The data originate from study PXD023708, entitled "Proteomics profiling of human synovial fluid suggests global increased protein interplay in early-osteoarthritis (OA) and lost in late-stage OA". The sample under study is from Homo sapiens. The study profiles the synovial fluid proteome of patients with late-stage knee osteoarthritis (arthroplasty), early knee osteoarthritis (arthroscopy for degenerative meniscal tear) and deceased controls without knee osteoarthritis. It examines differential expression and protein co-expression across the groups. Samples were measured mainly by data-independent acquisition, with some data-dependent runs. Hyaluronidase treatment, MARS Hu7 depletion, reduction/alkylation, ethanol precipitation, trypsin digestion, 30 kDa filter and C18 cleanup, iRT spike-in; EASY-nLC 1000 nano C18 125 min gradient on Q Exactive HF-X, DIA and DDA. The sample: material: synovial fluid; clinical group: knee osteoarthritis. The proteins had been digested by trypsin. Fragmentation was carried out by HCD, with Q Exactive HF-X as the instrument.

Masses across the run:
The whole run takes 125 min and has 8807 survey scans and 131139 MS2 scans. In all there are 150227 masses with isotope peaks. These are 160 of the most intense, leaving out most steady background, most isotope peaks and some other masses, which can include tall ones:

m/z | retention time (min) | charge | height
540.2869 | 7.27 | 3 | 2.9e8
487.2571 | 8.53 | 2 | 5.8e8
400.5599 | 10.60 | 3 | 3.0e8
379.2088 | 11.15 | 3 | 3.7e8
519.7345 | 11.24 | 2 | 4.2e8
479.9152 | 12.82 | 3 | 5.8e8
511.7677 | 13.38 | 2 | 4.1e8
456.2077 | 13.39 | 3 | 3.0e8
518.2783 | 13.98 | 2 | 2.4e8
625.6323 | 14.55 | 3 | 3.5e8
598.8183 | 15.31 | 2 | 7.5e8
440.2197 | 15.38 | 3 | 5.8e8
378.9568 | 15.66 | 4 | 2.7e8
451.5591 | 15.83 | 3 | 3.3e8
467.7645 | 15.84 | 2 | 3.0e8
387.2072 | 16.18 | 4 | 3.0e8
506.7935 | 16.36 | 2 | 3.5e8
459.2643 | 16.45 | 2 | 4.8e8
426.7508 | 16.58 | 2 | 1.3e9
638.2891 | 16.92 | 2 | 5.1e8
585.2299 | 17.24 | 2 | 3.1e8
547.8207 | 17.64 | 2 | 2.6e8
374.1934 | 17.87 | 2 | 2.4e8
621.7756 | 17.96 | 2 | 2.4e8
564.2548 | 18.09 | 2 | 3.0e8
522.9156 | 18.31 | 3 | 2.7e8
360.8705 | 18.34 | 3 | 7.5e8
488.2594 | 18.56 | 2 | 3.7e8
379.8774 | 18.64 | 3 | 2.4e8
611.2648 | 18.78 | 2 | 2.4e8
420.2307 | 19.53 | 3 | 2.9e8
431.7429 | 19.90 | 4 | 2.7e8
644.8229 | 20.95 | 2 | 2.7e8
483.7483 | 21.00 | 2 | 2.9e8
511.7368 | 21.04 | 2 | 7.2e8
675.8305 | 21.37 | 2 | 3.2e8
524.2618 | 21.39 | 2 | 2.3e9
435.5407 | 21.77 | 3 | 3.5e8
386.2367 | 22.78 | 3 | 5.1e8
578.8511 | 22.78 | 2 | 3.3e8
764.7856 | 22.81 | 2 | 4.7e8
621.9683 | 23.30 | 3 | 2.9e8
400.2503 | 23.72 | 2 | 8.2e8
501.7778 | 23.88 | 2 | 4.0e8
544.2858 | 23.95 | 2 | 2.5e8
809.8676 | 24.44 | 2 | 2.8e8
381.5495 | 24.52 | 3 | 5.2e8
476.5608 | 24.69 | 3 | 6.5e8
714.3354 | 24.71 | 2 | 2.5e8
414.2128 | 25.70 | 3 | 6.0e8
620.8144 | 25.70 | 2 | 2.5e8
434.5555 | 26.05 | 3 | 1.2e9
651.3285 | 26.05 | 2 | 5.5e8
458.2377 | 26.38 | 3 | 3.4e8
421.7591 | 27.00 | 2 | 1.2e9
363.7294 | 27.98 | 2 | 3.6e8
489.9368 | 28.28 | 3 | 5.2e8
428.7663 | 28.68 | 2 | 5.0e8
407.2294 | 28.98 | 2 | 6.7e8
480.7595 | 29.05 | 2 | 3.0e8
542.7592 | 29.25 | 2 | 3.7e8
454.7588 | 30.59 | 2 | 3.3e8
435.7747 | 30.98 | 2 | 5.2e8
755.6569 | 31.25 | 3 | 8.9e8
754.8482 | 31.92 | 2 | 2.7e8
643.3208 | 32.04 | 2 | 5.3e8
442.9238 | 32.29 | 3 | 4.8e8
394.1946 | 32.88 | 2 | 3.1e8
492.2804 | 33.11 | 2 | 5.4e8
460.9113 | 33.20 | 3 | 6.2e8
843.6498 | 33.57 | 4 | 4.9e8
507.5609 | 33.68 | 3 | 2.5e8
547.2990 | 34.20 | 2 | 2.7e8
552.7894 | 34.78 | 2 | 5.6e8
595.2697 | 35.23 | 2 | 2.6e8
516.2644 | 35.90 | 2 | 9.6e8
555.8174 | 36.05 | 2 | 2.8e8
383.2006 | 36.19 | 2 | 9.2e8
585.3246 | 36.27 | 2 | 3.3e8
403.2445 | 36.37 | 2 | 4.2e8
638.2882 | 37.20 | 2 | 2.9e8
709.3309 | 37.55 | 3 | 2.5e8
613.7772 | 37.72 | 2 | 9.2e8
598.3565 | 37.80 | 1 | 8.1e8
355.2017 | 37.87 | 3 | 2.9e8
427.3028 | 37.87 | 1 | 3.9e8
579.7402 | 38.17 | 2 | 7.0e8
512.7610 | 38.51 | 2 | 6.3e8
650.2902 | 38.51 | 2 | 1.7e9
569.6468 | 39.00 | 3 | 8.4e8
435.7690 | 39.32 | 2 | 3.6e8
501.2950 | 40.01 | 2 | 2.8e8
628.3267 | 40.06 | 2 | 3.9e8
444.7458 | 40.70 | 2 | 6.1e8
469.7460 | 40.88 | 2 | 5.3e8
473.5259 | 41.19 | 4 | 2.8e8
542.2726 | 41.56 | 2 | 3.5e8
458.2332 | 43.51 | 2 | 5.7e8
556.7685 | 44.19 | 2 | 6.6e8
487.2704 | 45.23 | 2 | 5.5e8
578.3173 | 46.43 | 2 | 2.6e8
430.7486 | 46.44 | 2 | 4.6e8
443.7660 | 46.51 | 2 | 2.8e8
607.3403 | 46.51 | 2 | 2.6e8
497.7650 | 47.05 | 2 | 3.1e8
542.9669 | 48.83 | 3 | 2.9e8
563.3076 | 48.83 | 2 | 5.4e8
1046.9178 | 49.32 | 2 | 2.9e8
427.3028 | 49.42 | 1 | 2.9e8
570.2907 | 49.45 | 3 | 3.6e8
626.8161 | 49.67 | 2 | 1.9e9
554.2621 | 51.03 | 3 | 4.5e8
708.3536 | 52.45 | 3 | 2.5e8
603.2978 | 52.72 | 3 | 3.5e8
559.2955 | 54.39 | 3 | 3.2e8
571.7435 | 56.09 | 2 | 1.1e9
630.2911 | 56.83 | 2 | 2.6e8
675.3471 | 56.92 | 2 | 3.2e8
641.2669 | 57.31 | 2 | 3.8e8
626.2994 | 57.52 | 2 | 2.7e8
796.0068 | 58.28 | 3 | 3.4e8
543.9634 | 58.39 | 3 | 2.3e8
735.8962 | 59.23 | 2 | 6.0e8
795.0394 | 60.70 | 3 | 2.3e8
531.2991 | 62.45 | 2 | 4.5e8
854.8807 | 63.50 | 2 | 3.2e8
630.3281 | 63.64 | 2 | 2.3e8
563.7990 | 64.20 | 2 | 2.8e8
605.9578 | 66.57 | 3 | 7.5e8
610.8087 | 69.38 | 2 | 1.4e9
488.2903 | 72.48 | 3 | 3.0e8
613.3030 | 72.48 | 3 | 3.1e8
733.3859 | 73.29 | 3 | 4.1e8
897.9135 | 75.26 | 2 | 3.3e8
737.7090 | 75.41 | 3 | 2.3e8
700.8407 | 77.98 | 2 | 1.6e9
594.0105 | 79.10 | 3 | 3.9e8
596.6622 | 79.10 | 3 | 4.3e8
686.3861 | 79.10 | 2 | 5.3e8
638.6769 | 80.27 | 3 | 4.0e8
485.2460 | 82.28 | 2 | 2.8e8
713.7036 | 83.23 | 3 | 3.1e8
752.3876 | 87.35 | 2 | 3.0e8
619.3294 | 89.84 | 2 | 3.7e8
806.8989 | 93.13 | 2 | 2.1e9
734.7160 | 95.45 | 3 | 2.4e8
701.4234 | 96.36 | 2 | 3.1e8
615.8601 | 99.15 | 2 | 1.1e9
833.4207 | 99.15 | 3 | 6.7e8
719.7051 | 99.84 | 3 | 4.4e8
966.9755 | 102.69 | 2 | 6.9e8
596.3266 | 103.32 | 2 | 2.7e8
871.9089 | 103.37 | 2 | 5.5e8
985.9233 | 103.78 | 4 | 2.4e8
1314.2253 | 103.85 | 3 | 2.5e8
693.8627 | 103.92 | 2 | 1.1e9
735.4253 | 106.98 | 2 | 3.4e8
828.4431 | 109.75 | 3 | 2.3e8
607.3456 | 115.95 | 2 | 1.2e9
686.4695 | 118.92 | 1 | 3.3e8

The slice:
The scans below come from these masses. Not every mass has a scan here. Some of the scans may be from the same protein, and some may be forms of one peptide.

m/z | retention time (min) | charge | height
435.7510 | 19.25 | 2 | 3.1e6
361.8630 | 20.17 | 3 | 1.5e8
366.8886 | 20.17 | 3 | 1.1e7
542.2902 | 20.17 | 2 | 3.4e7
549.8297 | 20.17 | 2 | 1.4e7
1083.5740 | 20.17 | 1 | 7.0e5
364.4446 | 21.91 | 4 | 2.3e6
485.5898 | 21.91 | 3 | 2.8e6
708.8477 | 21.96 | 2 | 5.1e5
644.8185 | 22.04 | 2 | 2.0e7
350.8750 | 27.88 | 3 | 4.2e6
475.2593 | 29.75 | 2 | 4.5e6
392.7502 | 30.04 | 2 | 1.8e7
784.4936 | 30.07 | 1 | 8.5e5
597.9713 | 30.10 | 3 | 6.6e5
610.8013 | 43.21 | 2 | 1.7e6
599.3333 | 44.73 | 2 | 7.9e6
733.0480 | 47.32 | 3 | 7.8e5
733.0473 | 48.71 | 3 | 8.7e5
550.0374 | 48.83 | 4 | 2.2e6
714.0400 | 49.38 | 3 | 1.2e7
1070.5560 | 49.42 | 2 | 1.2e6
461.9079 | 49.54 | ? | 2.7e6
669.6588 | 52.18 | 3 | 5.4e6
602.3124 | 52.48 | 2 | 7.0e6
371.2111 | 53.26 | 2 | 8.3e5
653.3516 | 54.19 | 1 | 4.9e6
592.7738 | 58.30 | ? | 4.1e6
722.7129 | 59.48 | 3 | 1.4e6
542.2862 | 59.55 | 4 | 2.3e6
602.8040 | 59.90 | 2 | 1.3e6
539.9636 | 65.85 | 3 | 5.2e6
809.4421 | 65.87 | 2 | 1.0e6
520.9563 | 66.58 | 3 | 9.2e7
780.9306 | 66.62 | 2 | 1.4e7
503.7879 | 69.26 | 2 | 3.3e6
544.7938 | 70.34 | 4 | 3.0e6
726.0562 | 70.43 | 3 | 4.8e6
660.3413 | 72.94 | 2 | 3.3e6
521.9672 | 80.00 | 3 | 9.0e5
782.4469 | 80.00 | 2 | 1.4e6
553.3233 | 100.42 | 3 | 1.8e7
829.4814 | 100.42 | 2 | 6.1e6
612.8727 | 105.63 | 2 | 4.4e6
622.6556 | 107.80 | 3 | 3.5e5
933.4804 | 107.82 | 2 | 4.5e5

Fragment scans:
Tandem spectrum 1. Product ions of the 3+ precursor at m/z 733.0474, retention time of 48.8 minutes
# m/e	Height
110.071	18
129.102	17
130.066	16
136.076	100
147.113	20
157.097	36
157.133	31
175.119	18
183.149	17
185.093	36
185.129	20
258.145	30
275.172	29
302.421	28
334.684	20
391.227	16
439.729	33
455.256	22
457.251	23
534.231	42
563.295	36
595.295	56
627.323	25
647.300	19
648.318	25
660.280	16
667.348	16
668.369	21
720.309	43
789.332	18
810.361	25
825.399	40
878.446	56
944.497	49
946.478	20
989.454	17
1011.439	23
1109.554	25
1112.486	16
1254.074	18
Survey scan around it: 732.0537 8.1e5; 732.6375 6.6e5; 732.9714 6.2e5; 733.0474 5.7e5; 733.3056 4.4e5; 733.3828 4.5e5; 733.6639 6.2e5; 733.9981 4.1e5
Peptide: RGH(cam)LFLQTDQPIYNPGQR 0.35
From: Complement C4-B (C4B, P0C0L5) (or a close relative), if the peptide is right
Fragment annotation: 110.07 [H immonium], 136.08 [Y immonium], 175.12 [y1], 334.68 [b5++], 391.23 [b6++], 455.26 [b7++], 457.25 [y4], 563.30 [b9++], 627.32 [b10++], 668.37 [b5], 944.50 [y8]

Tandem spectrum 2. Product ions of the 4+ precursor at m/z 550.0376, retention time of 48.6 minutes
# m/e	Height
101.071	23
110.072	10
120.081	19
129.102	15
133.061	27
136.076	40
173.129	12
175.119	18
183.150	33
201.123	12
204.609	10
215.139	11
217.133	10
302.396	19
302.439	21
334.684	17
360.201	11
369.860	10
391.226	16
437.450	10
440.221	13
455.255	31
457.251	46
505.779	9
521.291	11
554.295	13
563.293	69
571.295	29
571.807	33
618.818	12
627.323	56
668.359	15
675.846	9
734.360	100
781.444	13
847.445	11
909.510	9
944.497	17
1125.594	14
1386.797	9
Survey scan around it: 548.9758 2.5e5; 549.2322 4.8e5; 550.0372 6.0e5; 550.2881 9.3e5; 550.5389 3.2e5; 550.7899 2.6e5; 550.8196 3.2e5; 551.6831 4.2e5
Peptide: RGH(cam)LFLQTDQPIYNPGQR 0.65 or (cam)-RGHLFLQTDQPIYNPGQR 0.05
Same sequence; the site is what is uncertain.
From: Complement C4-B (C4B, P0C0L5) (or a close relative), if the peptide is right
Fragment annotation, assuming the first: 101.07 [Q immonium], 110.07 [H immonium], 120.08 [F immonium], 136.08 [Y immonium], 175.12 [y1], 204.61 [b3++], 334.68 [b5++], 360.20 [y3], 391.23 [b6++], 440.22 [y4-NH3], 455.26 [b7++], 457.25 [y4], 505.78 [b8++], 521.29 [b4], 554.30 [b9-H2O++], 563.29 [b9++], 571.30 [y5], 618.82 [b10-NH3++], 627.32 [b10++], 668.36 [b5], 675.85 [b11++], 734.36 [y6], 781.44 [b6], 847.45 [y7], 909.51 [b7], 944.50 [y8], 1125.59 [b9]

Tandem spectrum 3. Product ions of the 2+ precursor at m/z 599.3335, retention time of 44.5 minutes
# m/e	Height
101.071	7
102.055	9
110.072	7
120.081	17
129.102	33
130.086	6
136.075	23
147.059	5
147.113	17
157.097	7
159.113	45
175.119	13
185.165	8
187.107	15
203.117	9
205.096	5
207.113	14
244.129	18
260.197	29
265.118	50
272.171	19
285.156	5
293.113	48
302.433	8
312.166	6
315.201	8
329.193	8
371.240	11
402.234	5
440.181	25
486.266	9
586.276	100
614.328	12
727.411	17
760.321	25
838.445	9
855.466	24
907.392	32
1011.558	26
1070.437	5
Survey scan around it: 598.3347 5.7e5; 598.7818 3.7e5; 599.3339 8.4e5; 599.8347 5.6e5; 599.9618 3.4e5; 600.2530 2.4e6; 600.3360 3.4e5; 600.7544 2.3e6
Peptide: SVGVQLQDVPR 0.99
From: Complement C4-B (C4B, P0C0L5) (or a close relative)
Fragment annotation: 101.07 [Q immonium], 159.11 [a2], 175.12 [y1], 187.11 [b2], 244.13 [b3], 272.17 [y2], 285.16 [int(GVQ)], 371.24 [y3], 486.27 [y4], 614.33 [y5], 727.41 [y6], 838.45 [y7-NH3], 855.47 [y7], 1011.56 [y9]

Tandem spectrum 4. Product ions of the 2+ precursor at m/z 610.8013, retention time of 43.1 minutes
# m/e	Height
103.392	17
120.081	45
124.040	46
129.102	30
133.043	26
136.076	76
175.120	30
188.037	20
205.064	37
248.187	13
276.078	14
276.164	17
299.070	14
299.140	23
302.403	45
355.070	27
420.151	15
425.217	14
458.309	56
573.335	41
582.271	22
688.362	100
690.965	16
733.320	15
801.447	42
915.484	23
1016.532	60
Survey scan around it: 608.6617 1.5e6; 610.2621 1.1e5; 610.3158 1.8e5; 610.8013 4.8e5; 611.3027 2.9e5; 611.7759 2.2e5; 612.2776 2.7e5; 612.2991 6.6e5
Peptide: GM(ox)TNIN(deam)DGLLR 0.99
From: Inter-alpha-trypsin inhibitor heavy chain H3 (ITIH3, Q06033)
Fragment annotation: 175.12 [y1], 205.06 [b2], 420.15 [b4], 458.31 [y4], 573.34 [y5], 688.36 [y6], 801.45 [y7], 915.48 [y8], 1016.53 [y9]

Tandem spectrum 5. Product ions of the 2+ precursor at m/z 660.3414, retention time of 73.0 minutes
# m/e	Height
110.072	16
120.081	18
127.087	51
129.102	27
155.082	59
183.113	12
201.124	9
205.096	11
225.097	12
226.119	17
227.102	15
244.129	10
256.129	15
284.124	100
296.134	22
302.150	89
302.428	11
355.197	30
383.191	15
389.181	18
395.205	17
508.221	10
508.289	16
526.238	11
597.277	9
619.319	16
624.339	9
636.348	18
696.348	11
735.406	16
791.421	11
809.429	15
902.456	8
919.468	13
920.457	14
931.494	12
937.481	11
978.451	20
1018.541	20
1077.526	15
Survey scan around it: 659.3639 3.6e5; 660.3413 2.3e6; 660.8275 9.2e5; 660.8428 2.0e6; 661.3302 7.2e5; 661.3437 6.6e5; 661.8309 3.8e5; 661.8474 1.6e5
Peptide: GPEVQLVAHSPW 0.99
From: Complement C4-B (C4B, P0C0L5) (or a close relative)
Fragment annotation: 110.07 [H immonium], 127.09 [a2], 155.08 [b2], 205.10 [y1], 225.10 [int(HS)], 227.10 [int(PE)], 256.13 [a3], 284.12 [b3], 296.13 [int(AHS)], 302.15 [y2], 355.20 [a4], 383.19 [b4], 389.18 [y3], 395.21 [int(VAHS)], 526.24 [y4], 597.28 [y5], 624.34 [b6], 696.35 [y6], 791.42 [y7-H2O], 809.43 [y7], 919.47 [y8-H2O], 920.46 [y8-NH3], 931.49 [b9], 937.48 [y8], 1018.54 [b10]

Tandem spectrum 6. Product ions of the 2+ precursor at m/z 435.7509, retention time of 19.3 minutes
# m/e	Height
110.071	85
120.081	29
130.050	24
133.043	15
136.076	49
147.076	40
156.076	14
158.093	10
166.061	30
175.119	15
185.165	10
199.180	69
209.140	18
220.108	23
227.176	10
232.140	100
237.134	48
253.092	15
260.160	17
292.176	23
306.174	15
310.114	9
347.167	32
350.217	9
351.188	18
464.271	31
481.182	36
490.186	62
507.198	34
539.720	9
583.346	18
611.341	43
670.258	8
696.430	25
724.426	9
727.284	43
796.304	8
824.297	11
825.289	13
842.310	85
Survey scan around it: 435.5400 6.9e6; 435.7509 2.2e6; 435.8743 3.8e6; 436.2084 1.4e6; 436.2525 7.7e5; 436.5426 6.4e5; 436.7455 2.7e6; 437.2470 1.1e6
Peptide: RGHLFLQ 0.90
From: Complement C4-B (C4B, P0C0L5) (or a close relative)
Fragment annotation: 110.07 [H immonium], 120.08 [F immonium], 130.05 [y1-NH3], 147.08 [y1], 260.16 [y2], 306.17 [b5++], 351.19 [b3], 464.27 [b4], 583.35 [a5], 611.34 [b5], 696.43 [a6], 724.43 [b6]

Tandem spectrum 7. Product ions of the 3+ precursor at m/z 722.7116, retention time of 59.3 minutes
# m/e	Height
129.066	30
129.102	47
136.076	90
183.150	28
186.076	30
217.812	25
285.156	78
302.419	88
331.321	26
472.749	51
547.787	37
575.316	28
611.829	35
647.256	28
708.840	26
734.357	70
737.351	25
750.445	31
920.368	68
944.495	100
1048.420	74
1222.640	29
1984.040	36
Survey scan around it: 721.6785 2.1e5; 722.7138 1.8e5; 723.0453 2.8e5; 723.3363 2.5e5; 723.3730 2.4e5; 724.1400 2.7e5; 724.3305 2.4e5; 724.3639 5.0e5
Peptide: unknown

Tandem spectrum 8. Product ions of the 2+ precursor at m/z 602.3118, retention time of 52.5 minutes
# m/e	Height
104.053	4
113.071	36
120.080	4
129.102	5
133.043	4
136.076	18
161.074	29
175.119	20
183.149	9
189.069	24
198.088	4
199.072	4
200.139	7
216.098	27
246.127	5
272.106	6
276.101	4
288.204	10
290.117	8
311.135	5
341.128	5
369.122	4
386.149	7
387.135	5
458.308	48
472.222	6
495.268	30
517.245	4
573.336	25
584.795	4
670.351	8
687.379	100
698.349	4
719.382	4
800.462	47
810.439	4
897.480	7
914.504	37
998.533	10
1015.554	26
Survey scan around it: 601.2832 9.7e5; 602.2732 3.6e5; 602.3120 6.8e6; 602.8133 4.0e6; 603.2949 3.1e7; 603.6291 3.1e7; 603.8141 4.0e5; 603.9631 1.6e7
Against scan 4, the neutral mass is about 16.98 Da lighter. Shared peaks include that scan's y1, y4 and y5.
Peptide: GMTNINDGLLR 0.99
From: Inter-alpha-trypsin inhibitor heavy chain H3 (ITIH3, Q06033)
Fragment annotation: 104.05 [M immonium], 161.07 [a2], 175.12 [y1], 189.07 [b2], 198.09 [int(TN-H2O)], 216.10 [int(TN)], 272.11 [b3-H2O], 288.20 [y2], 290.12 [b3], 386.15 [b4-H2O], 387.14 [b4-NH3], 458.31 [y4], 517.25 [b5], 573.34 [y5], 670.35 [y6-NH3], 687.38 [y6], 800.46 [y7], 897.48 [y8-NH3], 914.50 [y8], 998.53 [y9-NH3], 1015.55 [y9]

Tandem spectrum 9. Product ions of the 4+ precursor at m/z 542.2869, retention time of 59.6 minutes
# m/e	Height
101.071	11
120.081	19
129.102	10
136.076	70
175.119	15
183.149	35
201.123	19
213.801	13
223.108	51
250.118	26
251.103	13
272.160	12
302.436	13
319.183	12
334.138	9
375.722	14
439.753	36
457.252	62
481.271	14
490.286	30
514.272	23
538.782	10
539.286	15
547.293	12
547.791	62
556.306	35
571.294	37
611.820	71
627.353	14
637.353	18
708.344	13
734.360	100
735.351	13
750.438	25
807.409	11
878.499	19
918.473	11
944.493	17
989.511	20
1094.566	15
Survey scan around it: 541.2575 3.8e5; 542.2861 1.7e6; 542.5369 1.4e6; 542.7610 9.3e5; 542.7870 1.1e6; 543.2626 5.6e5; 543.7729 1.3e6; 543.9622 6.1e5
Peptide: (+26)-RGHLFLQTDQPIYNPGQR 0.40
From: Complement C4-B (C4B, P0C0L5) (or a close relative), if the peptide is right
Fragment annotation: 101.07 [Q immonium], 120.08 [F immonium], 136.08 [Y immonium], 175.12 [y1], 319.18 [b5++], 375.72 [b6++], 439.75 [b7++], 457.25 [y4], 481.27 [b8-H2O++], 490.29 [b4], 538.78 [b9-H2O++], 547.79 [b9++], 571.29 [y5], 611.82 [b10++], 637.35 [b5], 734.36 [y6], 750.44 [b6], 878.50 [b7], 944.49 [y8], 1094.57 [b9]

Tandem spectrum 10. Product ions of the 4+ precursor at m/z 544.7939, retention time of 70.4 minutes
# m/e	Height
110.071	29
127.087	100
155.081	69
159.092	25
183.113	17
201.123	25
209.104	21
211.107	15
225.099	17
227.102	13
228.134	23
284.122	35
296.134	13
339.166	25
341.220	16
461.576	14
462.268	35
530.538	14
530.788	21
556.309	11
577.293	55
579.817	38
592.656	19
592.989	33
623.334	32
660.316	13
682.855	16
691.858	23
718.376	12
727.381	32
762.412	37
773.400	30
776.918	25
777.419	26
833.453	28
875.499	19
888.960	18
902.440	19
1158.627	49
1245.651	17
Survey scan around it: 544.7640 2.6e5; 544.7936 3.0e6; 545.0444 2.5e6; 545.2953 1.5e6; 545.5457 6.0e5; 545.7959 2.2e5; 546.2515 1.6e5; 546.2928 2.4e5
Compared with scan 5, the neutral mass is about 856.48 Da heavier. The peaks in common include scan 5's b2 and b3. Moved by the same mass: scan 5's y2 to 1158.63 (y9 here), y3 to 1245.65 (y10 here).
Peptide: GPEVQLVAHSPWLK(cam)DSLSR 0.90
From: Complement C4-B (C4B, P0C0L5) (or a close relative)
Fragment annotation: 110.07 [H immonium], 127.09 [a2], 155.08 [b2], 159.09 [W immonium], 183.11 [int(SL-H2O)], 201.12 [int(SL)], 209.10 [int(AH)], 225.10 [int(HS)], 227.10 [int(PE)], 228.13 [int(VQ)], 284.12 [b3], 296.13 [int(AHS)], 341.22 [int(VQL)], 461.58 [y11+++], 462.27 [y4], 530.54 [y18++++], 530.79 [y18++++ M+1], 577.29 [y5], 579.82 [y9++], 623.33 [y10++], 682.86 [y11-H2O++], 691.86 [y11++], 718.38 [y12-H2O++], 727.38 [y12++], 762.41 [y6], 776.92 [y13++], 777.42 [b8-NH3], 833.45 [y14++], 875.50 [y7], 1158.63 [y9], 1245.65 [y10]

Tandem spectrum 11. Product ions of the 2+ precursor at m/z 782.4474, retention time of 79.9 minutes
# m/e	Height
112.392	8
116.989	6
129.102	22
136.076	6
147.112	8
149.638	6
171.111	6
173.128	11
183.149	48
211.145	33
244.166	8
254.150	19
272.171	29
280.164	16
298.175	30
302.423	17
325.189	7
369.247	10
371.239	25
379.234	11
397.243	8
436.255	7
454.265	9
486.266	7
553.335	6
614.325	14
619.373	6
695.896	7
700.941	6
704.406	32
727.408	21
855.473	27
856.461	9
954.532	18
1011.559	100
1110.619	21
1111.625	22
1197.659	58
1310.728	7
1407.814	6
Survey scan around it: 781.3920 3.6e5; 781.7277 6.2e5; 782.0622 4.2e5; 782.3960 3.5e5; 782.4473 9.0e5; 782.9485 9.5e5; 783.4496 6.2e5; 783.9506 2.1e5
Against scan 3, this peptide measures about 366.23 Da heavier. The peaks in common include that scan's y2, y3, y4, y5, y6, y7 and y9. Moved by the same mass: scan 3's b2 to 553.34 (b6 here).
Peptide: GVPLSVGVQLQDVPR 0.99
From: Complement C4-B (C4B, P0C0L5) (or a close relative)
Fragment annotation: 129.10 [a2], 183.15 [int(PL-CO)], 211.15 [int(PL)], 254.15 [b3], 272.17 [y2], 280.16 [int(PLS-H2O)], 298.18 [int(PLS)], 371.24 [y3], 397.24 [int(VPLS)], 436.26 [b5-H2O], 454.27 [b5], 486.27 [y4], 553.34 [b6], 614.33 [y5], 695.90 [y13-NH3++], 704.41 [y13++], 727.41 [y6], 855.47 [y7], 954.53 [y8], 1011.56 [y9], 1110.62 [y10], 1111.63 [y10 M+1], 1197.66 [y11], 1310.73 [y12]

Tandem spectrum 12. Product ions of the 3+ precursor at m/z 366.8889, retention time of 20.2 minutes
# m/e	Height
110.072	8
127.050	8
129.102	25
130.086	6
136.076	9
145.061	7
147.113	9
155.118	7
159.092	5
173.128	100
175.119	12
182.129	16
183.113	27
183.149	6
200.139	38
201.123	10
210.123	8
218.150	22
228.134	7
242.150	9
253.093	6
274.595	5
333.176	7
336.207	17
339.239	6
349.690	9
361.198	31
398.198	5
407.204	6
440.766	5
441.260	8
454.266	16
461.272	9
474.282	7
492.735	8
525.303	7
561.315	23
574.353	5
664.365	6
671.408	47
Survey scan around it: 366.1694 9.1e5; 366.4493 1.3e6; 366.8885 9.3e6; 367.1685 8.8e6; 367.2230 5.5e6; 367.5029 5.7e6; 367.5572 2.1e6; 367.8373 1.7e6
Peptide: SLQVPLKDAK 0.99
From: Complement C4-B (C4B, P0C0L5) (or a close relative)
Fragment annotation: 129.10 [y1-H2O], 130.09 [y1-NH3], 147.11 [y1], 173.13 [a2], 183.11 [b2-H2O], 200.14 [y2-H2O], 201.12 [b2], 218.15 [y2], 228.13 [int(QV)], 242.15 [int(LQ)], 333.18 [y3], 336.21 [y6++], 339.24 [int(PLK)], 440.77 [y8-H2O++], 441.26 [b8++], 454.27 [int(PLKD)], 461.27 [y4], 525.30 [b5], 574.35 [y5], 671.41 [y6]

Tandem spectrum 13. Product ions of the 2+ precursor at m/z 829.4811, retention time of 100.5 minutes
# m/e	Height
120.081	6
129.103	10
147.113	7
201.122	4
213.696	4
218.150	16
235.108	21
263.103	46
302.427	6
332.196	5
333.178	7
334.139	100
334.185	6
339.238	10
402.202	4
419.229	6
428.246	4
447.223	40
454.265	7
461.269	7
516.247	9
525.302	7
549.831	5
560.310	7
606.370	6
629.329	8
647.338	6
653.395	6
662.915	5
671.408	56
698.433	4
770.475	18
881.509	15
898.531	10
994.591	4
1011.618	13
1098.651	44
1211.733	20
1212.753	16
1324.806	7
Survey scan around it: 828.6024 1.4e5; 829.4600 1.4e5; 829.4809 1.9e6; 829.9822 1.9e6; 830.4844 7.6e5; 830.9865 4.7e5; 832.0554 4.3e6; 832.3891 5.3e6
Relative to scan 12, this peptide measures about 559.30 Da heavier. The peaks in common include that scan's y1, y2, y3, y4 and y6.
Peptide: DFALLSLQVPLKDAK 0.99
From: Complement C4-B (C4B, P0C0L5) (or a close relative)
Fragment annotation: 120.08 [F immonium], 129.10 [y1-H2O], 147.11 [y1], 201.12 [y2-NH3], 218.15 [y2], 235.11 [a2], 263.10 [b2], 332.20 [int(FAL)], 333.18 [y3], 334.14 [b3], 339.24 [int(PLK)], 419.23 [a4], 447.22 [b4], 454.27 [int(PLKD)], 461.27 [y4], 525.30 [int(PLKDA)], 549.83 [y10++], 560.31 [b5], 606.37 [y11++], 629.33 [b6-H2O], 647.34 [b6], 653.40 [y6-H2O], 662.92 [y12++], 671.41 [y6], 698.43 [y13++], 770.48 [y7], 881.51 [y8-NH3], 898.53 [y8], 994.59 [y9-NH3], 1011.62 [y9], 1098.65 [y10], 1211.73 [y11], 1324.81 [y12]

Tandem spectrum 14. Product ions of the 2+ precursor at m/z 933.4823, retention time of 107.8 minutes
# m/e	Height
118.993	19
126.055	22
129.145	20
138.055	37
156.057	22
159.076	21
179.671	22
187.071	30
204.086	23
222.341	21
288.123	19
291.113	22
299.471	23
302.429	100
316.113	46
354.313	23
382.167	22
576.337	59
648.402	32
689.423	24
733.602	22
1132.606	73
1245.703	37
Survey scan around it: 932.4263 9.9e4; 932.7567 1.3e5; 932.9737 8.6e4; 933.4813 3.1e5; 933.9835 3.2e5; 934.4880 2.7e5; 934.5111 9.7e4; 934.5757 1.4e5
Peptide: DAEASFITNDLLGSALTK 0.90
From: Inter-alpha-trypsin inhibitor heavy chain H3 (ITIH3, Q06033)
Fragment annotation: 159.08 [a2], 187.07 [b2], 288.12 [a3], 316.11 [b3], 576.34 [y6], 689.42 [y7], 1132.61 [y11], 1245.70 [y12]

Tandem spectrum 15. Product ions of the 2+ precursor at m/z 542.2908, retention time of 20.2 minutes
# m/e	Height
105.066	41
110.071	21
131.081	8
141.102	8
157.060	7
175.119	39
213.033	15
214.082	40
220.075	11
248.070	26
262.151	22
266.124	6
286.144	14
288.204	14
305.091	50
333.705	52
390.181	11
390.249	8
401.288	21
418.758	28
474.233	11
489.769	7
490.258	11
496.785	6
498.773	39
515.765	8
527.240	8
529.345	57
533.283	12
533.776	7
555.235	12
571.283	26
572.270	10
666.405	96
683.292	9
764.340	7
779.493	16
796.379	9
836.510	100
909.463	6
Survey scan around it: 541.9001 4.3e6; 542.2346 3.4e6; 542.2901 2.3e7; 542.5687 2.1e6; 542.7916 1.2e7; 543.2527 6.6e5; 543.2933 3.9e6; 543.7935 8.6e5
Peptide: SC(cam)GLHQLLR 0.99
From: Complement C4-B (C4B, P0C0L5) (or a close relative)
Fragment annotation: 110.07 [H immonium], 175.12 [y1], 220.08 [a2], 248.07 [b2], 266.12 [int(HQ)], 288.20 [y2], 305.09 [b3], 333.71 [y5++], 390.18 [b7-NH3++], 390.25 [y6++], 401.29 [y3], 418.76 [y7++], 490.26 [y8-NH3++], 498.77 [y8++], 527.24 [a5], 529.35 [y4], 533.28 [parent-H2O++], 533.78 [parent-NH3++], 555.24 [b5], 666.41 [y5], 683.29 [b6], 779.49 [y6], 796.38 [b7], 836.51 [y7], 909.46 [b8]

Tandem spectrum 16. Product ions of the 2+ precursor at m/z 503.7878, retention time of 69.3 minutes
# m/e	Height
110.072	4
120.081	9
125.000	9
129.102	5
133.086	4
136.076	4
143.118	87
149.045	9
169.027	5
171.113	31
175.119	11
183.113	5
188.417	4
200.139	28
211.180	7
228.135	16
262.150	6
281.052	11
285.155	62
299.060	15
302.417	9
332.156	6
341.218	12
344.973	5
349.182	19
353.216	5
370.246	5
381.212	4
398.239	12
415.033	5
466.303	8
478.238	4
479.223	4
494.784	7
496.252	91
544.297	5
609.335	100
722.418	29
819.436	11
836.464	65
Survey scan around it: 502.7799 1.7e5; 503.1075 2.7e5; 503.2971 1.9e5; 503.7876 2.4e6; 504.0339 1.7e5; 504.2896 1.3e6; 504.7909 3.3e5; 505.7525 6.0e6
Peptide: GINLLFSSR 0.99
From: Complement C4-B (C4B, P0C0L5) (or a close relative)
Fragment annotation: 120.08 [F immonium], 143.12 [a2], 171.11 [b2], 175.12 [y1], 200.14 [int(IN-CO)], 228.14 [int(IN)], 262.15 [y2], 285.16 [b3], 332.16 [y3-NH3], 341.22 [int(INL)], 349.18 [y3], 370.25 [a4], 381.21 [b4-NH3], 398.24 [b4], 478.24 [y4-H2O], 479.22 [y4-NH3], 494.78 [parent-H2O++], 496.25 [y4], 609.34 [y5], 722.42 [y6], 819.44 [y7-NH3], 836.46 [y7]

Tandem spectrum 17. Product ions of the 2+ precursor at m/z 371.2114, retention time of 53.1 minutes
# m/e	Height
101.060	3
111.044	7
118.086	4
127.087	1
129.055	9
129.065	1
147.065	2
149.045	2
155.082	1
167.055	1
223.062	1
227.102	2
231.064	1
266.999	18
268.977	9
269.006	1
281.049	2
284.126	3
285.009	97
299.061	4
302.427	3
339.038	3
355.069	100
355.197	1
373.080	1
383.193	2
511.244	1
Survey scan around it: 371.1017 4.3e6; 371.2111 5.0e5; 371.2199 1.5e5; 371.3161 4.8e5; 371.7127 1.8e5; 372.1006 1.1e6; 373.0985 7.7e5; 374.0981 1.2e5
Against scan 5, the neutral mass is about 578.26 Da lighter. Recurring here: scan 5's b2, b3 and b4. Moved by the same mass: scan 5's y6 to 118.09 (y1 here).
Peptide: GPEVQLV 0.80
From: Complement C4-B (C4B, P0C0L5) (or a close relative), if the peptide is right
Fragment annotation: 118.09 [y1], 127.09 [a2], 155.08 [b2], 284.13 [b3], 355.20 [a4], 383.19 [b4]

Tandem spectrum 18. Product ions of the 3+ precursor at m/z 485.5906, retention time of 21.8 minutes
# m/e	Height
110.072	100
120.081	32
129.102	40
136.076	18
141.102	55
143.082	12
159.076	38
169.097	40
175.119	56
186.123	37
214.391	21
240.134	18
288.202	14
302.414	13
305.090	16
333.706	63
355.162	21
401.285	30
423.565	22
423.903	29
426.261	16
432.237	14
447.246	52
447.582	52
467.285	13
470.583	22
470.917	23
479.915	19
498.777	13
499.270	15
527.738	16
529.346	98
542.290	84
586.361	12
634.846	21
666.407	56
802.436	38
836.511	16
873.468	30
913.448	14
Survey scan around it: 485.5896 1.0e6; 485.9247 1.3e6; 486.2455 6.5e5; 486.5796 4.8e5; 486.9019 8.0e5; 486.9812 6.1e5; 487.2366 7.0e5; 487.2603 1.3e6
Relative to scan 15, the neutral mass is about 371.18 Da heavier. Shared peaks include scan 15's y1, y2, y3, y4, y5, y5++, y7 and y8++.
Peptide: DAK(cam)SC(cam)GLHQLLR 0.90
From: Complement C4-B (C4B, P0C0L5) (or a close relative)
Fragment annotation: 110.07 [H immonium], 159.08 [a2], 175.12 [y1], 288.20 [y2], 305.09 [int(SC(cam)G)], 333.71 [y5++], 355.16 [b3-NH3], 401.29 [y3], 423.57 [y10+++], 423.90 [y10+++ M+1], 447.25 [y11+++], 447.58 [y11+++ M+1], 479.92 [parent-NH3+++], 498.78 [y8++], 527.74 [b9++], 529.35 [y4], 542.29 [y9++], 634.85 [y10++], 666.41 [y5], 836.51 [y7]

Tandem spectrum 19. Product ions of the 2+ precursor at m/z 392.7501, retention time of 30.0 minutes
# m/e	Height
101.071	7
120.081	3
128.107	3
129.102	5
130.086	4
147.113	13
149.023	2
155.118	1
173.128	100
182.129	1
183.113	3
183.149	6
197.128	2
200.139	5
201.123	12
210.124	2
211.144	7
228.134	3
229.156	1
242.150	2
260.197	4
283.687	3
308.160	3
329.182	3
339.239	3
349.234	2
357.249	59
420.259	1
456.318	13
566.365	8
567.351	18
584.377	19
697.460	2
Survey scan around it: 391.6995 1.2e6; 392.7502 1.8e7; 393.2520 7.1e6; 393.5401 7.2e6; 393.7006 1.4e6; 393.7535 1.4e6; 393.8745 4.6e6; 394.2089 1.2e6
Relative to scan 12, this peptide measures about 314.16 Da lighter. Recurring here: that scan's b2 and y1. Moved by the same mass: scan 12's y5 to 260.20 (y2 here), y6 to 357.25 (y3 here).
Peptide: SLQVPLK 0.99
From: Complement C4-B (C4B, P0C0L5) (or a close relative)
Fragment annotation: 101.07 [Q immonium], 129.10 [y1-H2O], 130.09 [y1-NH3], 147.11 [y1], 173.13 [a2], 183.11 [b2-H2O], 183.15 [int(PL-CO)], 197.13 [int(VP)], 200.14 [int(QV-CO)], 201.12 [b2], 211.14 [int(PL)], 228.13 [int(QV)], 242.15 [int(LQ)], 260.20 [y2], 329.18 [b3], 339.24 [y3-H2O], 349.23 [y6++], 357.25 [y3], 456.32 [y4], 567.35 [y5-NH3], 584.38 [y5], 697.46 [y6]

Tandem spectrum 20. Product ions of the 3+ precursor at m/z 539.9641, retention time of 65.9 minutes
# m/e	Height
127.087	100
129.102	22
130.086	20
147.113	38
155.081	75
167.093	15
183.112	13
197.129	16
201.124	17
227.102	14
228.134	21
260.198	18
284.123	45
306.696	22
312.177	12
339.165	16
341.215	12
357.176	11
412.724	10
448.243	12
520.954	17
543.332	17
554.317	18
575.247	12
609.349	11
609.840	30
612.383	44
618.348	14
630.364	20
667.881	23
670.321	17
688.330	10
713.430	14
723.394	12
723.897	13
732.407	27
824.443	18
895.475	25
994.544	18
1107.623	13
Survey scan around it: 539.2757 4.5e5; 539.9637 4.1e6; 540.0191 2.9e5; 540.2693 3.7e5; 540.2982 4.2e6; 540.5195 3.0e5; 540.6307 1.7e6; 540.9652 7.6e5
Against scan 5, this peptide measures about 298.20 Da heavier. The peaks in common include that scan's b2 and b3. Shifted by that mass: that scan's y4 to 824.44 (y6 here), y5 to 895.48 (y7 here), y6 to 994.54 (y8 here), y7 to 1107.62 (y9 here).
Peptide: GPEVQLVAH(cam)SPWLK 0.90
From: Complement C4-B (C4B, P0C0L5) (or a close relative)
Fragment annotation: 127.09 [a2], 129.10 [y1-H2O], 130.09 [y1-NH3], 147.11 [y1], 155.08 [b2], 227.10 [int(PE)], 228.13 [int(VQ)], 260.20 [y2], 284.12 [b3], 339.17 [int(EVQ-H2O)], 357.18 [int(EVQ)], 412.72 [y6++], 448.24 [y7++], 520.95 [y13+++], 543.33 [y4], 554.32 [y9++], 609.35 [y10-H2O++], 609.84 [y10-NH3++], 618.35 [y10++], 630.36 [y5], 667.88 [y11++], 723.39 [b7], 723.90 [y12-NH3++], 732.41 [y12++], 824.44 [y6], 895.48 [y7], 994.54 [y8], 1107.62 [y9]

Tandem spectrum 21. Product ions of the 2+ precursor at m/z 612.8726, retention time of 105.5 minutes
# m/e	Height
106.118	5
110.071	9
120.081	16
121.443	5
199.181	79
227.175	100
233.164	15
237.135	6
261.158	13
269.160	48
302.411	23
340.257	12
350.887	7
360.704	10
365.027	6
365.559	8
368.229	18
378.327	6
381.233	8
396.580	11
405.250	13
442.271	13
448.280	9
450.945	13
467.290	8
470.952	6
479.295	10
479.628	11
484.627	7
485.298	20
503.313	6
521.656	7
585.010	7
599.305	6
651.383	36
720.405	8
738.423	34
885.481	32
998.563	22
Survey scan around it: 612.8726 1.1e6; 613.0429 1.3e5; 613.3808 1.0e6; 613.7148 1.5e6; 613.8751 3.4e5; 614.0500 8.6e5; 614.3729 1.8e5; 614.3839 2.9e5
Peptide: LLLFSPSVVHL 0.99
From: Complement C4-B (C4B, P0C0L5) (or a close relative)
Fragment annotation: 110.07 [H immonium], 120.08 [F immonium], 199.18 [a2], 227.18 [b2], 233.16 [int(LF-CO)], 237.14 [int(VH)], 261.16 [int(LF)], 269.16 [y2], 340.26 [b3], 360.70 [y7-H2O++], 368.23 [y3], 651.38 [y6], 720.41 [y7-H2O], 885.48 [y8], 998.56 [y9]

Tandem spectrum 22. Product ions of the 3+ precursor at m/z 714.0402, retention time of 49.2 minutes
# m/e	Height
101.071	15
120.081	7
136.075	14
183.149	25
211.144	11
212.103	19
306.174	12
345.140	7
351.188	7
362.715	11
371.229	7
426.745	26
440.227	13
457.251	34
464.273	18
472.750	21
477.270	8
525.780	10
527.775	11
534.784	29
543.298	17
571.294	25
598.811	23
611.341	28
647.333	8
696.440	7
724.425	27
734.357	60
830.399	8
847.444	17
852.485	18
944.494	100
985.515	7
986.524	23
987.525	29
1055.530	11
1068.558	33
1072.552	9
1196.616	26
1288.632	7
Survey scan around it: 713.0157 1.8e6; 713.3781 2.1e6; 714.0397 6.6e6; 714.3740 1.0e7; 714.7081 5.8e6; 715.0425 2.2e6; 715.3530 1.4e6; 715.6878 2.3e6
Compared with scan 6, this peptide measures about 1269.61 Da heavier. Recurring here: scan 6's b3, b4, b5, b5++ and b6.
Peptide: RGHLFLQTDQPIYNPGQR 0.99
From: Complement C4-B (C4B, P0C0L5) (or a close relative)
Fragment annotation: 101.07 [Q immonium], 120.08 [F immonium], 136.08 [Y immonium], 183.15 [int(PI-CO)], 211.14 [int(PI)], 212.10 [int(NP)], 306.17 [b5++], 345.14 [int(QTD)], 351.19 [b3], 362.72 [b6++], 426.75 [b7++], 440.23 [y4-NH3], 457.25 [y4], 464.27 [b4], 472.75 [y8++], 477.27 [b8++], 525.78 [b9-H2O++], 534.78 [b9++], 571.29 [y5], 598.81 [b10++], 611.34 [b5], 647.33 [b11++], 724.43 [b6], 734.36 [y6], 847.44 [y7], 852.49 [b7], 944.49 [y8], 1055.53 [y9-NH3], 1068.56 [b9], 1072.55 [y9], 1196.62 [b10], 1288.63 [y11]

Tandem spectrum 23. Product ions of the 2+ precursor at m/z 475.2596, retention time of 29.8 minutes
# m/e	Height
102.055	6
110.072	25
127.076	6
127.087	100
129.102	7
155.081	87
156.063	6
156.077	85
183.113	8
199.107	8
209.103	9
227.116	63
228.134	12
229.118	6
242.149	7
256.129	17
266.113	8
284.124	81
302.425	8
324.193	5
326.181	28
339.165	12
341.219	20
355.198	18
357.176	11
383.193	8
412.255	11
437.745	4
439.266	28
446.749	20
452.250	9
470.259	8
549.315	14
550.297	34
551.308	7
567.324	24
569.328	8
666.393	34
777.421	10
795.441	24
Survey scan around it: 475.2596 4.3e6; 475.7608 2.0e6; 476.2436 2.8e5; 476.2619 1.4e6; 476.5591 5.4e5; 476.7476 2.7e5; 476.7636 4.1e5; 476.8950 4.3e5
Relative to scan 5, the neutral mass is about 370.16 Da lighter. Recurring here: that scan's b2, b3 and b4. Moved by the same mass: scan 5's y4 to 156.08 (y1 here), y5 to 227.12 (y2 here), y6 to 326.18 (y3 here), y7 to 439.27 (y4 here), y8 to 567.32 (y5 here).
Peptide: GPEVQLVAH 0.99
From: Complement C4-B (C4B, P0C0L5) (or a close relative)
Fragment annotation: 102.06 [E immonium], 110.07 [H immonium], 127.09 [a2], 155.08 [b2], 156.08 [y1], 209.10 [y2-H2O], 227.12 [y2], 228.13 [int(VQ)], 229.12 [int(EV)], 242.15 [int(QL)], 256.13 [a3], 266.11 [b3-H2O], 284.12 [b3], 326.18 [y3], 339.17 [int(EVQ-H2O)], 341.22 [int(VQL)], 355.20 [a4], 357.18 [int(EVQ)], 383.19 [b4], 412.26 [int(QLVA)], 437.75 [y8-H2O++], 439.27 [y4], 446.75 [y8++], 470.26 [int(EVQL)], 550.30 [y5-NH3], 567.32 [y5], 666.39 [y6], 777.42 [b8-NH3], 795.44 [y7]

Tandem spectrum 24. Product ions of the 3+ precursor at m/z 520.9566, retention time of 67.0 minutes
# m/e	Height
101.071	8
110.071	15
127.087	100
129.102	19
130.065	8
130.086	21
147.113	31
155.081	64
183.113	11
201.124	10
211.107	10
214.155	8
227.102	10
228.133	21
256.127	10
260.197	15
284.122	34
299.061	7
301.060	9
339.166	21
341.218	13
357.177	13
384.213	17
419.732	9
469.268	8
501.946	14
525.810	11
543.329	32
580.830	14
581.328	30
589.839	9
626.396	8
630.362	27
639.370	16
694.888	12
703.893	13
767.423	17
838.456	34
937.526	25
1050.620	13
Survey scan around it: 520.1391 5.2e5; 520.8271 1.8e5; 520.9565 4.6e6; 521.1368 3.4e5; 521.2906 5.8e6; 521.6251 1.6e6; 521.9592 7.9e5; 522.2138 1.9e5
Against scan 20, this peptide measures about 57.02 Da lighter. Shared peaks include scan 20's b2, b3, y1, y2, y4 and y5. Moved by the same mass, divided by the ion's charge: scan 20's y6 to 767.42, y6++ to 384.21, y7 to 838.46, y7++ to 419.73, y8 to 937.53.
Peptide: GPEVQLVAHSPWLK 0.99
From: Complement C4-B (C4B, P0C0L5) (or a close relative)
Fragment annotation: 101.07 [Q immonium], 110.07 [H immonium], 127.09 [a2], 129.10 [y1-H2O], 130.09 [y1-NH3], 147.11 [y1], 155.08 [b2], 227.10 [int(PE)], 228.13 [int(VQ)], 256.13 [a3], 260.20 [y2], 284.12 [b3], 339.17 [int(EVQ-H2O)], 341.22 [int(VQL)], 357.18 [int(EVQ)], 384.21 [y6++], 419.73 [y7++], 469.27 [y8++], 501.95 [y13+++], 525.81 [y9++], 543.33 [y4], 580.83 [y10-H2O++], 581.33 [y10-NH3++], 589.84 [y10++], 630.36 [y5], 639.37 [y11++], 694.89 [y12-H2O++], 703.89 [y12++], 767.42 [y6], 838.46 [y7], 937.53 [y8], 1050.62 [y9]

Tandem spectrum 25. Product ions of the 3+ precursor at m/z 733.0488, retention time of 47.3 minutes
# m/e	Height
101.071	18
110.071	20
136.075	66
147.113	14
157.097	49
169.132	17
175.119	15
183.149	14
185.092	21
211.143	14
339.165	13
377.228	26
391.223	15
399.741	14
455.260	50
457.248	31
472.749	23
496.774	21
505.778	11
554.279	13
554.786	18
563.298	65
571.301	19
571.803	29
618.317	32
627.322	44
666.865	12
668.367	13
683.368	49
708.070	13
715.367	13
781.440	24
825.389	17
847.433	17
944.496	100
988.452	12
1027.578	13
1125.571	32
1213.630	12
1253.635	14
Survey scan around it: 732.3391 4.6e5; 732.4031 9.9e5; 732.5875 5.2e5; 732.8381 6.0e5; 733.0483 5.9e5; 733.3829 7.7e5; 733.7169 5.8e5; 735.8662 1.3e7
Compared with scan 22, the neutral mass is about 57.03 Da heavier. Shared peaks include scan 22's y4, y5, y7, y8 and y8++. Shifted by that mass, divided by the ion's charge: that scan's b5 to 668.37, b6 to 781.44, b6++ to 391.22, b7++ to 455.26, b8++ to 505.78.
Peptide: RGH(cam)LFLQTDQPIYNPGQR 0.70
From: Complement C4-B (C4B, P0C0L5) (or a close relative), if the peptide is right
Fragment annotation: 101.07 [Q immonium], 110.07 [H immonium], 136.08 [Y immonium], 175.12 [y1], 183.15 [int(PI-CO)], 211.14 [int(PI)], 391.22 [b6++], 455.26 [b7++], 457.25 [y4], 472.75 [y8++], 496.77 [b8-H2O++], 505.78 [b8++], 554.28 [y5-NH3], 554.79 [b9-NH3++], 563.30 [b9++], 571.30 [y5], 618.32 [b10-H2O++], 627.32 [b10++], 668.37 [b5], 781.44 [b6], 847.43 [y7], 944.50 [y8], 1125.57 [b9], 1253.64 [b10]

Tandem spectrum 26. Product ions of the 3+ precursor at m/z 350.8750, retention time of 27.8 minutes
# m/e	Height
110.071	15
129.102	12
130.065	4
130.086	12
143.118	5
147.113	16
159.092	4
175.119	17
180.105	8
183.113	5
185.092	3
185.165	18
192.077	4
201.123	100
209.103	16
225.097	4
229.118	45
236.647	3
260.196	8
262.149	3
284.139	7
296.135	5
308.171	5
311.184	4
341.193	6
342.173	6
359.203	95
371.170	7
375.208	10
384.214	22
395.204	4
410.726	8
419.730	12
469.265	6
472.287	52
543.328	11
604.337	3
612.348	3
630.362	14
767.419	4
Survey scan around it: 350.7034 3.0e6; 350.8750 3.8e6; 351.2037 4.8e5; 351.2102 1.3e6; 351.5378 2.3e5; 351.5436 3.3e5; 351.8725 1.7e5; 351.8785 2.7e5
Against scan 24, this peptide measures about 510.24 Da lighter. The peaks in common include scan 24's y1, y2, y4, y5, y6, y6++, y7++ and y8++.
Peptide: LVAHSPWLK 0.99
From: Complement C4-B (C4B, P0C0L5) (or a close relative)
Fragment annotation: 110.07 [H immonium], 129.10 [y1-H2O], 130.09 [y1-NH3], 147.11 [y1], 159.09 [W immonium], 185.17 [a2], 260.20 [y2], 296.14 [int(AHS)], 308.17 [int(VAH)], 371.17 [int(SPW)], 375.21 [y6-H2O++], 384.21 [y6++], 395.20 [int(VAHS)], 410.73 [y7-H2O++], 419.73 [y7++], 469.27 [y8++], 543.33 [y4], 612.35 [y5-H2O], 630.36 [y5], 767.42 [y6]

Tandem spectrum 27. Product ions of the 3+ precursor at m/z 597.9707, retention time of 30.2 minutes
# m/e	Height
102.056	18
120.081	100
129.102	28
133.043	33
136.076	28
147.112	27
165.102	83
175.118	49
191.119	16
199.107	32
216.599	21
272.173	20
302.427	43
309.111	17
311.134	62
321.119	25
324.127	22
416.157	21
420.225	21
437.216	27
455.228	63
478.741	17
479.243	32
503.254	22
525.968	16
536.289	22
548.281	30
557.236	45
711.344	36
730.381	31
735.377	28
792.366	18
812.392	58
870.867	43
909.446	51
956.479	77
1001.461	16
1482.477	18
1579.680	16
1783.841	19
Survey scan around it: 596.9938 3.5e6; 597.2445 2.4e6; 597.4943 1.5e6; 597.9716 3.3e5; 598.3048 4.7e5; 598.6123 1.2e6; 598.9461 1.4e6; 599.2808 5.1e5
Peptide: EH(cam)LVQATPENLQEAR 0.55 or (cam)-EHLVQATPENLQEAR 0.10 or E(cam)HLVQATPENLQEAR 0.10
Same sequence; the site is what is uncertain.
From: Inter-alpha-trypsin inhibitor heavy chain H3 (ITIH3, Q06033), if the peptide is right
Fragment annotation, assuming the first: 102.06 [a1], 175.12 [y1], 324.13 [b2], 437.22 [b3], 478.74 [y8++], 503.25 [y4], 536.29 [b4], 730.38 [y6], 735.38 [b6], 956.48 [y8]

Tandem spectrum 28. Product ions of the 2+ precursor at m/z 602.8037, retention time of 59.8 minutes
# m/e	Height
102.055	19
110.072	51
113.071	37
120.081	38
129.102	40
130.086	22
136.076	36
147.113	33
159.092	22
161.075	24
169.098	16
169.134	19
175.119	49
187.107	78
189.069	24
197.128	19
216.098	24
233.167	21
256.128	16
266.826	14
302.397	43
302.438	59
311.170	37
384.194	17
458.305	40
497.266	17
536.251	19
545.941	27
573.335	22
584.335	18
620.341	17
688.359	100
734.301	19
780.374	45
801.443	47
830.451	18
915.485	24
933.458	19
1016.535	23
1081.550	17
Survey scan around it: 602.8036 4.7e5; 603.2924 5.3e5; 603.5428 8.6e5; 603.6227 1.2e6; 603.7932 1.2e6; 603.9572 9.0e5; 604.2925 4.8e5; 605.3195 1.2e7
Relative to scan 8, this peptide measures about 0.98 Da heavier. The peaks in common include that scan's b2, y1, y4 and y5. Shifted by that mass: scan 8's y6 to 688.36, y7 to 801.44, y8 to 915.49, y9 to 1016.54.
Peptide: GMTNIN(deam)DGLLR 0.99
From: Inter-alpha-trypsin inhibitor heavy chain H3 (ITIH3, Q06033)
Fragment annotation: 161.08 [a2], 175.12 [y1], 189.07 [b2], 458.31 [y4], 573.34 [y5], 688.36 [y6], 801.44 [y7], 915.49 [y8], 1016.54 [y9]

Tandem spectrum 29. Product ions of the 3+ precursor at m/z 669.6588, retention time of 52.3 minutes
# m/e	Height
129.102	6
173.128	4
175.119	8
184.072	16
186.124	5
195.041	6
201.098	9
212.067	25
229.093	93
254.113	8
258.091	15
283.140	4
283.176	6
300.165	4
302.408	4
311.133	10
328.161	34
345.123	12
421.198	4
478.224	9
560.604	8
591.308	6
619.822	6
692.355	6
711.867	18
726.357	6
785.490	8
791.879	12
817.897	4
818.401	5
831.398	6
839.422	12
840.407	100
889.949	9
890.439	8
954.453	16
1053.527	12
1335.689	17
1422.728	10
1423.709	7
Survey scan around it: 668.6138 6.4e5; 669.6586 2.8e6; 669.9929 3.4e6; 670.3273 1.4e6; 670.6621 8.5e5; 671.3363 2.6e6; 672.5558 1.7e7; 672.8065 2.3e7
Peptide: NNVPC(cam)SPK(cam)VDFTLSSER 0.75
From: Complement C4-B (C4B, P0C0L5) (or a close relative), if the peptide is right
Fragment annotation: 175.12 [y1], 201.10 [a2], 212.07 [b2-NH3], 229.09 [b2], 258.09 [int(PC(cam))], 283.18 [int(PK(cam))], 300.17 [a3], 311.13 [b3-NH3], 328.16 [b3], 345.12 [int(PC(cam)S)], 478.22 [y4], 560.60 [y14+++], 591.31 [y5], 619.82 [y10++], 692.36 [y6], 711.87 [y12++], 726.36 [int(PC(cam)SPK(cam)V)], 791.88 [y13++], 831.40 [y14-H2O++], 839.42 [y7], 840.41 [y14++], 889.95 [y15++], 954.45 [b8], 1053.53 [b9], 1335.69 [y11], 1422.73 [y12]

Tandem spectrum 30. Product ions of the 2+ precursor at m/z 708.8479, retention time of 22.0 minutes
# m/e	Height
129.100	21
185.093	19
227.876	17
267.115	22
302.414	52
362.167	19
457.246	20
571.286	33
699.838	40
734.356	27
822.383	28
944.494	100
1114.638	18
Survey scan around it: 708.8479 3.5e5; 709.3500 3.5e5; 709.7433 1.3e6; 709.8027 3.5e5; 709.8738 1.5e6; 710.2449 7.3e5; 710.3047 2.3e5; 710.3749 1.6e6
Relative to scan 22, this peptide measures about 723.42 Da lighter. The peaks in common include scan 22's y4, y5, y6 and y8.
Peptide: QTDQPIYNPGQR 0.90
From: Complement C4-B (C4B, P0C0L5) (or a close relative)
Fragment annotation: 457.25 [y4], 571.29 [y5], 699.84 [parent-H2O++], 734.36 [y6], 944.49 [y8]

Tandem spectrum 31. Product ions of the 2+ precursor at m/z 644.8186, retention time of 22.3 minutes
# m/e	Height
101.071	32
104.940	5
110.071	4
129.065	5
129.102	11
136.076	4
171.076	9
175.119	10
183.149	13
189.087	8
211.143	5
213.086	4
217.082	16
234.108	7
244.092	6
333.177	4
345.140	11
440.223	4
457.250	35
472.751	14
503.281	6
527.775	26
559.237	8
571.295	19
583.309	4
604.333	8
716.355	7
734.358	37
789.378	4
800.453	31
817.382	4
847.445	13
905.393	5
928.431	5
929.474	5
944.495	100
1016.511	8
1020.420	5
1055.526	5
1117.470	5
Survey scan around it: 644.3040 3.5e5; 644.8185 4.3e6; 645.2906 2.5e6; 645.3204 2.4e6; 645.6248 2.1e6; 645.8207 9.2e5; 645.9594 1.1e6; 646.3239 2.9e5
Against scan 30, the neutral mass is about 128.06 Da lighter. Recurring here: that scan's y4, y5, y6 and y8.
Peptide: TDQPIYNPGQR 0.99
From: Complement C4-B (C4B, P0C0L5) (or a close relative)
Fragment annotation: 101.07 [Q immonium], 136.08 [Y immonium], 175.12 [y1], 183.15 [int(PI-CO)], 189.09 [a2], 211.14 [int(PI)], 217.08 [b2], 244.09 [int(DQ)], 345.14 [b3], 440.22 [y4-NH3], 457.25 [y4], 472.75 [y8++], 571.30 [y5], 734.36 [y6], 847.45 [y7], 944.50 [y8], 1055.53 [y9-NH3]

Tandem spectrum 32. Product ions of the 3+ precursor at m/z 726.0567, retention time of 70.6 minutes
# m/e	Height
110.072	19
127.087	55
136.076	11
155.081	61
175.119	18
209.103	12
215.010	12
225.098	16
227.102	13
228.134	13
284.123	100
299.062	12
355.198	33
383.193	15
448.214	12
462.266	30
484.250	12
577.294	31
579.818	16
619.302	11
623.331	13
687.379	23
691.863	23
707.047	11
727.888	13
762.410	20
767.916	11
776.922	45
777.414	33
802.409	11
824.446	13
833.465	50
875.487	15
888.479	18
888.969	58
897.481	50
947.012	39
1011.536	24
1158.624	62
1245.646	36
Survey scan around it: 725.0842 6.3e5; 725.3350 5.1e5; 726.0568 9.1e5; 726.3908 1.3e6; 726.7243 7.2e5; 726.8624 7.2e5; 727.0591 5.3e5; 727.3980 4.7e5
The same neutral mass as scan 10, in a different charge state and at about the same time. Shared peaks include that scan's y7, y9, y9++, y10, y10++, y11++, y13++ and y14++.
Peptide: GPEVQLVAHSPWLK(cam)DSLSR 0.90
From: Complement C4-B (C4B, P0C0L5) (or a close relative)
Fragment annotation: 110.07 [H immonium], 127.09 [a2], 155.08 [b2], 175.12 [y1], 209.10 [int(AH)], 225.10 [int(HS)], 227.10 [int(PE)], 228.13 [int(VQ)], 284.12 [b3], 355.20 [a4], 383.19 [b4], 462.27 [y4], 577.29 [y5], 579.82 [y9++], 623.33 [y10++], 691.86 [y11++], 707.05 [y18+++], 762.41 [y6], 767.92 [y13-H2O++], 776.92 [y13++], 777.41 [b8-NH3], 824.45 [y14-H2O++], 833.47 [y14++], 875.49 [y7], 888.48 [y15-H2O++], 888.97 [y15-NH3++], 897.48 [y15++], 947.01 [y16++], 1011.54 [y17++], 1158.62 [y9], 1245.65 [y10]

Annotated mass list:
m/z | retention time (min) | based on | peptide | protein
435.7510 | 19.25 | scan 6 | RGHLFLQ | C4B (or a close relative)
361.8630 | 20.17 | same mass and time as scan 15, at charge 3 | SC(cam)GLHQLLR | C4B (or a close relative)
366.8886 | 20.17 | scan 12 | SLQVPLKDAK | C4B (or a close relative)
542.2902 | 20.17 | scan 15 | SC(cam)GLHQLLR | C4B (or a close relative)
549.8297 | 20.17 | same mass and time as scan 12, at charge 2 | SLQVPLKDAK | C4B (or a close relative)
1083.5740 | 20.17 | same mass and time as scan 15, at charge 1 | SC(cam)GLHQLLR | C4B (or a close relative)
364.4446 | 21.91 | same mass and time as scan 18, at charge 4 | DAK(cam)SC(cam)GLHQLLR | C4B (or a close relative)
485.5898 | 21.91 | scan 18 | DAK(cam)SC(cam)GLHQLLR | C4B (or a close relative)
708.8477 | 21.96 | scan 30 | QTDQPIYNPGQR | C4B (or a close relative)
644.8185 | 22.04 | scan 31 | TDQPIYNPGQR | C4B (or a close relative)
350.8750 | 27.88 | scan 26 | LVAHSPWLK | C4B (or a close relative)
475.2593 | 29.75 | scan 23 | GPEVQLVAH | C4B (or a close relative)
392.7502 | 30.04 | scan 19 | SLQVPLK | C4B (or a close relative)
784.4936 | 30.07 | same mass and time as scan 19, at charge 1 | SLQVPLK | C4B (or a close relative)
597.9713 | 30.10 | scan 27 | EH(cam)LVQATPENLQEAR (uncertain) | ITIH3, if the peptide is right
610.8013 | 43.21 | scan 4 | GM(ox)TNIN(deam)DGLLR | ITIH3
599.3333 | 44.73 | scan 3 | SVGVQLQDVPR | C4B (or a close relative)
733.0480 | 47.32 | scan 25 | RGH(cam)LFLQTDQPIYNPGQR (uncertain) | C4B (or a close relative), if the peptide is right
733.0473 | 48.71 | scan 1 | RGH(cam)LFLQTDQPIYNPGQR (only a guess) | C4B (or a close relative), if the peptide is right
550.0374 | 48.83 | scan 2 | RGH(cam)LFLQTDQPIYNPGQR (uncertain) | C4B (or a close relative), if the peptide is right
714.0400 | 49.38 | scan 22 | RGHLFLQTDQPIYNPGQR | C4B (or a close relative)
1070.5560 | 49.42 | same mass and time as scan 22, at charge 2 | RGHLFLQTDQPIYNPGQR | C4B (or a close relative)
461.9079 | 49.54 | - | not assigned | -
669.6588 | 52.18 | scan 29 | NNVPC(cam)SPK(cam)VDFTLSSER (uncertain) | C4B (or a close relative), if the peptide is right
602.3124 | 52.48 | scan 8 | GMTNINDGLLR | ITIH3
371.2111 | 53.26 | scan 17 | GPEVQLV (uncertain) | C4B (or a close relative), if the peptide is right
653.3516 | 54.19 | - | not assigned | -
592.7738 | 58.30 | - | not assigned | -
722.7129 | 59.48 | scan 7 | not assigned | -
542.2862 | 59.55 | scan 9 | (+26)-RGHLFLQTDQPIYNPGQR (only a guess) | C4B (or a close relative), if the peptide is right
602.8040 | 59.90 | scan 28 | GMTNIN(deam)DGLLR | ITIH3
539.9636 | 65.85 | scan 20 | GPEVQLVAH(cam)SPWLK | C4B (or a close relative)
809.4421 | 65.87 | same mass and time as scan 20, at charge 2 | GPEVQLVAH(cam)SPWLK | C4B (or a close relative)
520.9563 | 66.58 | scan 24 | GPEVQLVAHSPWLK | C4B (or a close relative)
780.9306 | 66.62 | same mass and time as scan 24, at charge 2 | GPEVQLVAHSPWLK | C4B (or a close relative)
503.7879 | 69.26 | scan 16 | GINLLFSSR | C4B (or a close relative)
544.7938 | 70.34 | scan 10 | GPEVQLVAHSPWLK(cam)DSLSR | C4B (or a close relative)
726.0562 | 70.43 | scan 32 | GPEVQLVAHSPWLK(cam)DSLSR | C4B (or a close relative)
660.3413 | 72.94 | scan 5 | GPEVQLVAHSPW | C4B (or a close relative)
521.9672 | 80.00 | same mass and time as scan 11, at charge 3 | GVPLSVGVQLQDVPR | C4B (or a close relative)
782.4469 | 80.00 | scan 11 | GVPLSVGVQLQDVPR | C4B (or a close relative)
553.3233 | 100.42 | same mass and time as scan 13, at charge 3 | DFALLSLQVPLKDAK | C4B (or a close relative)
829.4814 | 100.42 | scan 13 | DFALLSLQVPLKDAK | C4B (or a close relative)
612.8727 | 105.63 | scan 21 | LLLFSPSVVHL | C4B (or a close relative)
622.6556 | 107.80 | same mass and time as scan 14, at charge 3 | DAEASFITNDLLGSALTK | ITIH3
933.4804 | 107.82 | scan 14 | DAEASFITNDLLGSALTK | ITIH3

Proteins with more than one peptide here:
- Scans 3, 5, 6, 10, 11, 12, 13, 15, 16, 18, 19, 20, 21, 22, 23, 24, 26, 30, 31 and 32: 18 peptides of Complement C4-B (C4B, P0C0L5). These scans cover residues 23-48, 81-123 and 129-155 of its 1744 residues. Each could also come from a close relative. Scans 1, 2, 9, 17, 25 and 29 may belong here too.
- Scans 4, 8, 14 and 28: 2 peptides of Inter-alpha-trypsin inhibitor heavy chain H3 (ITIH3, Q06033). These scans cover residues 198-215 and 358-368 of its 890 residues. Scan 27 may belong here too.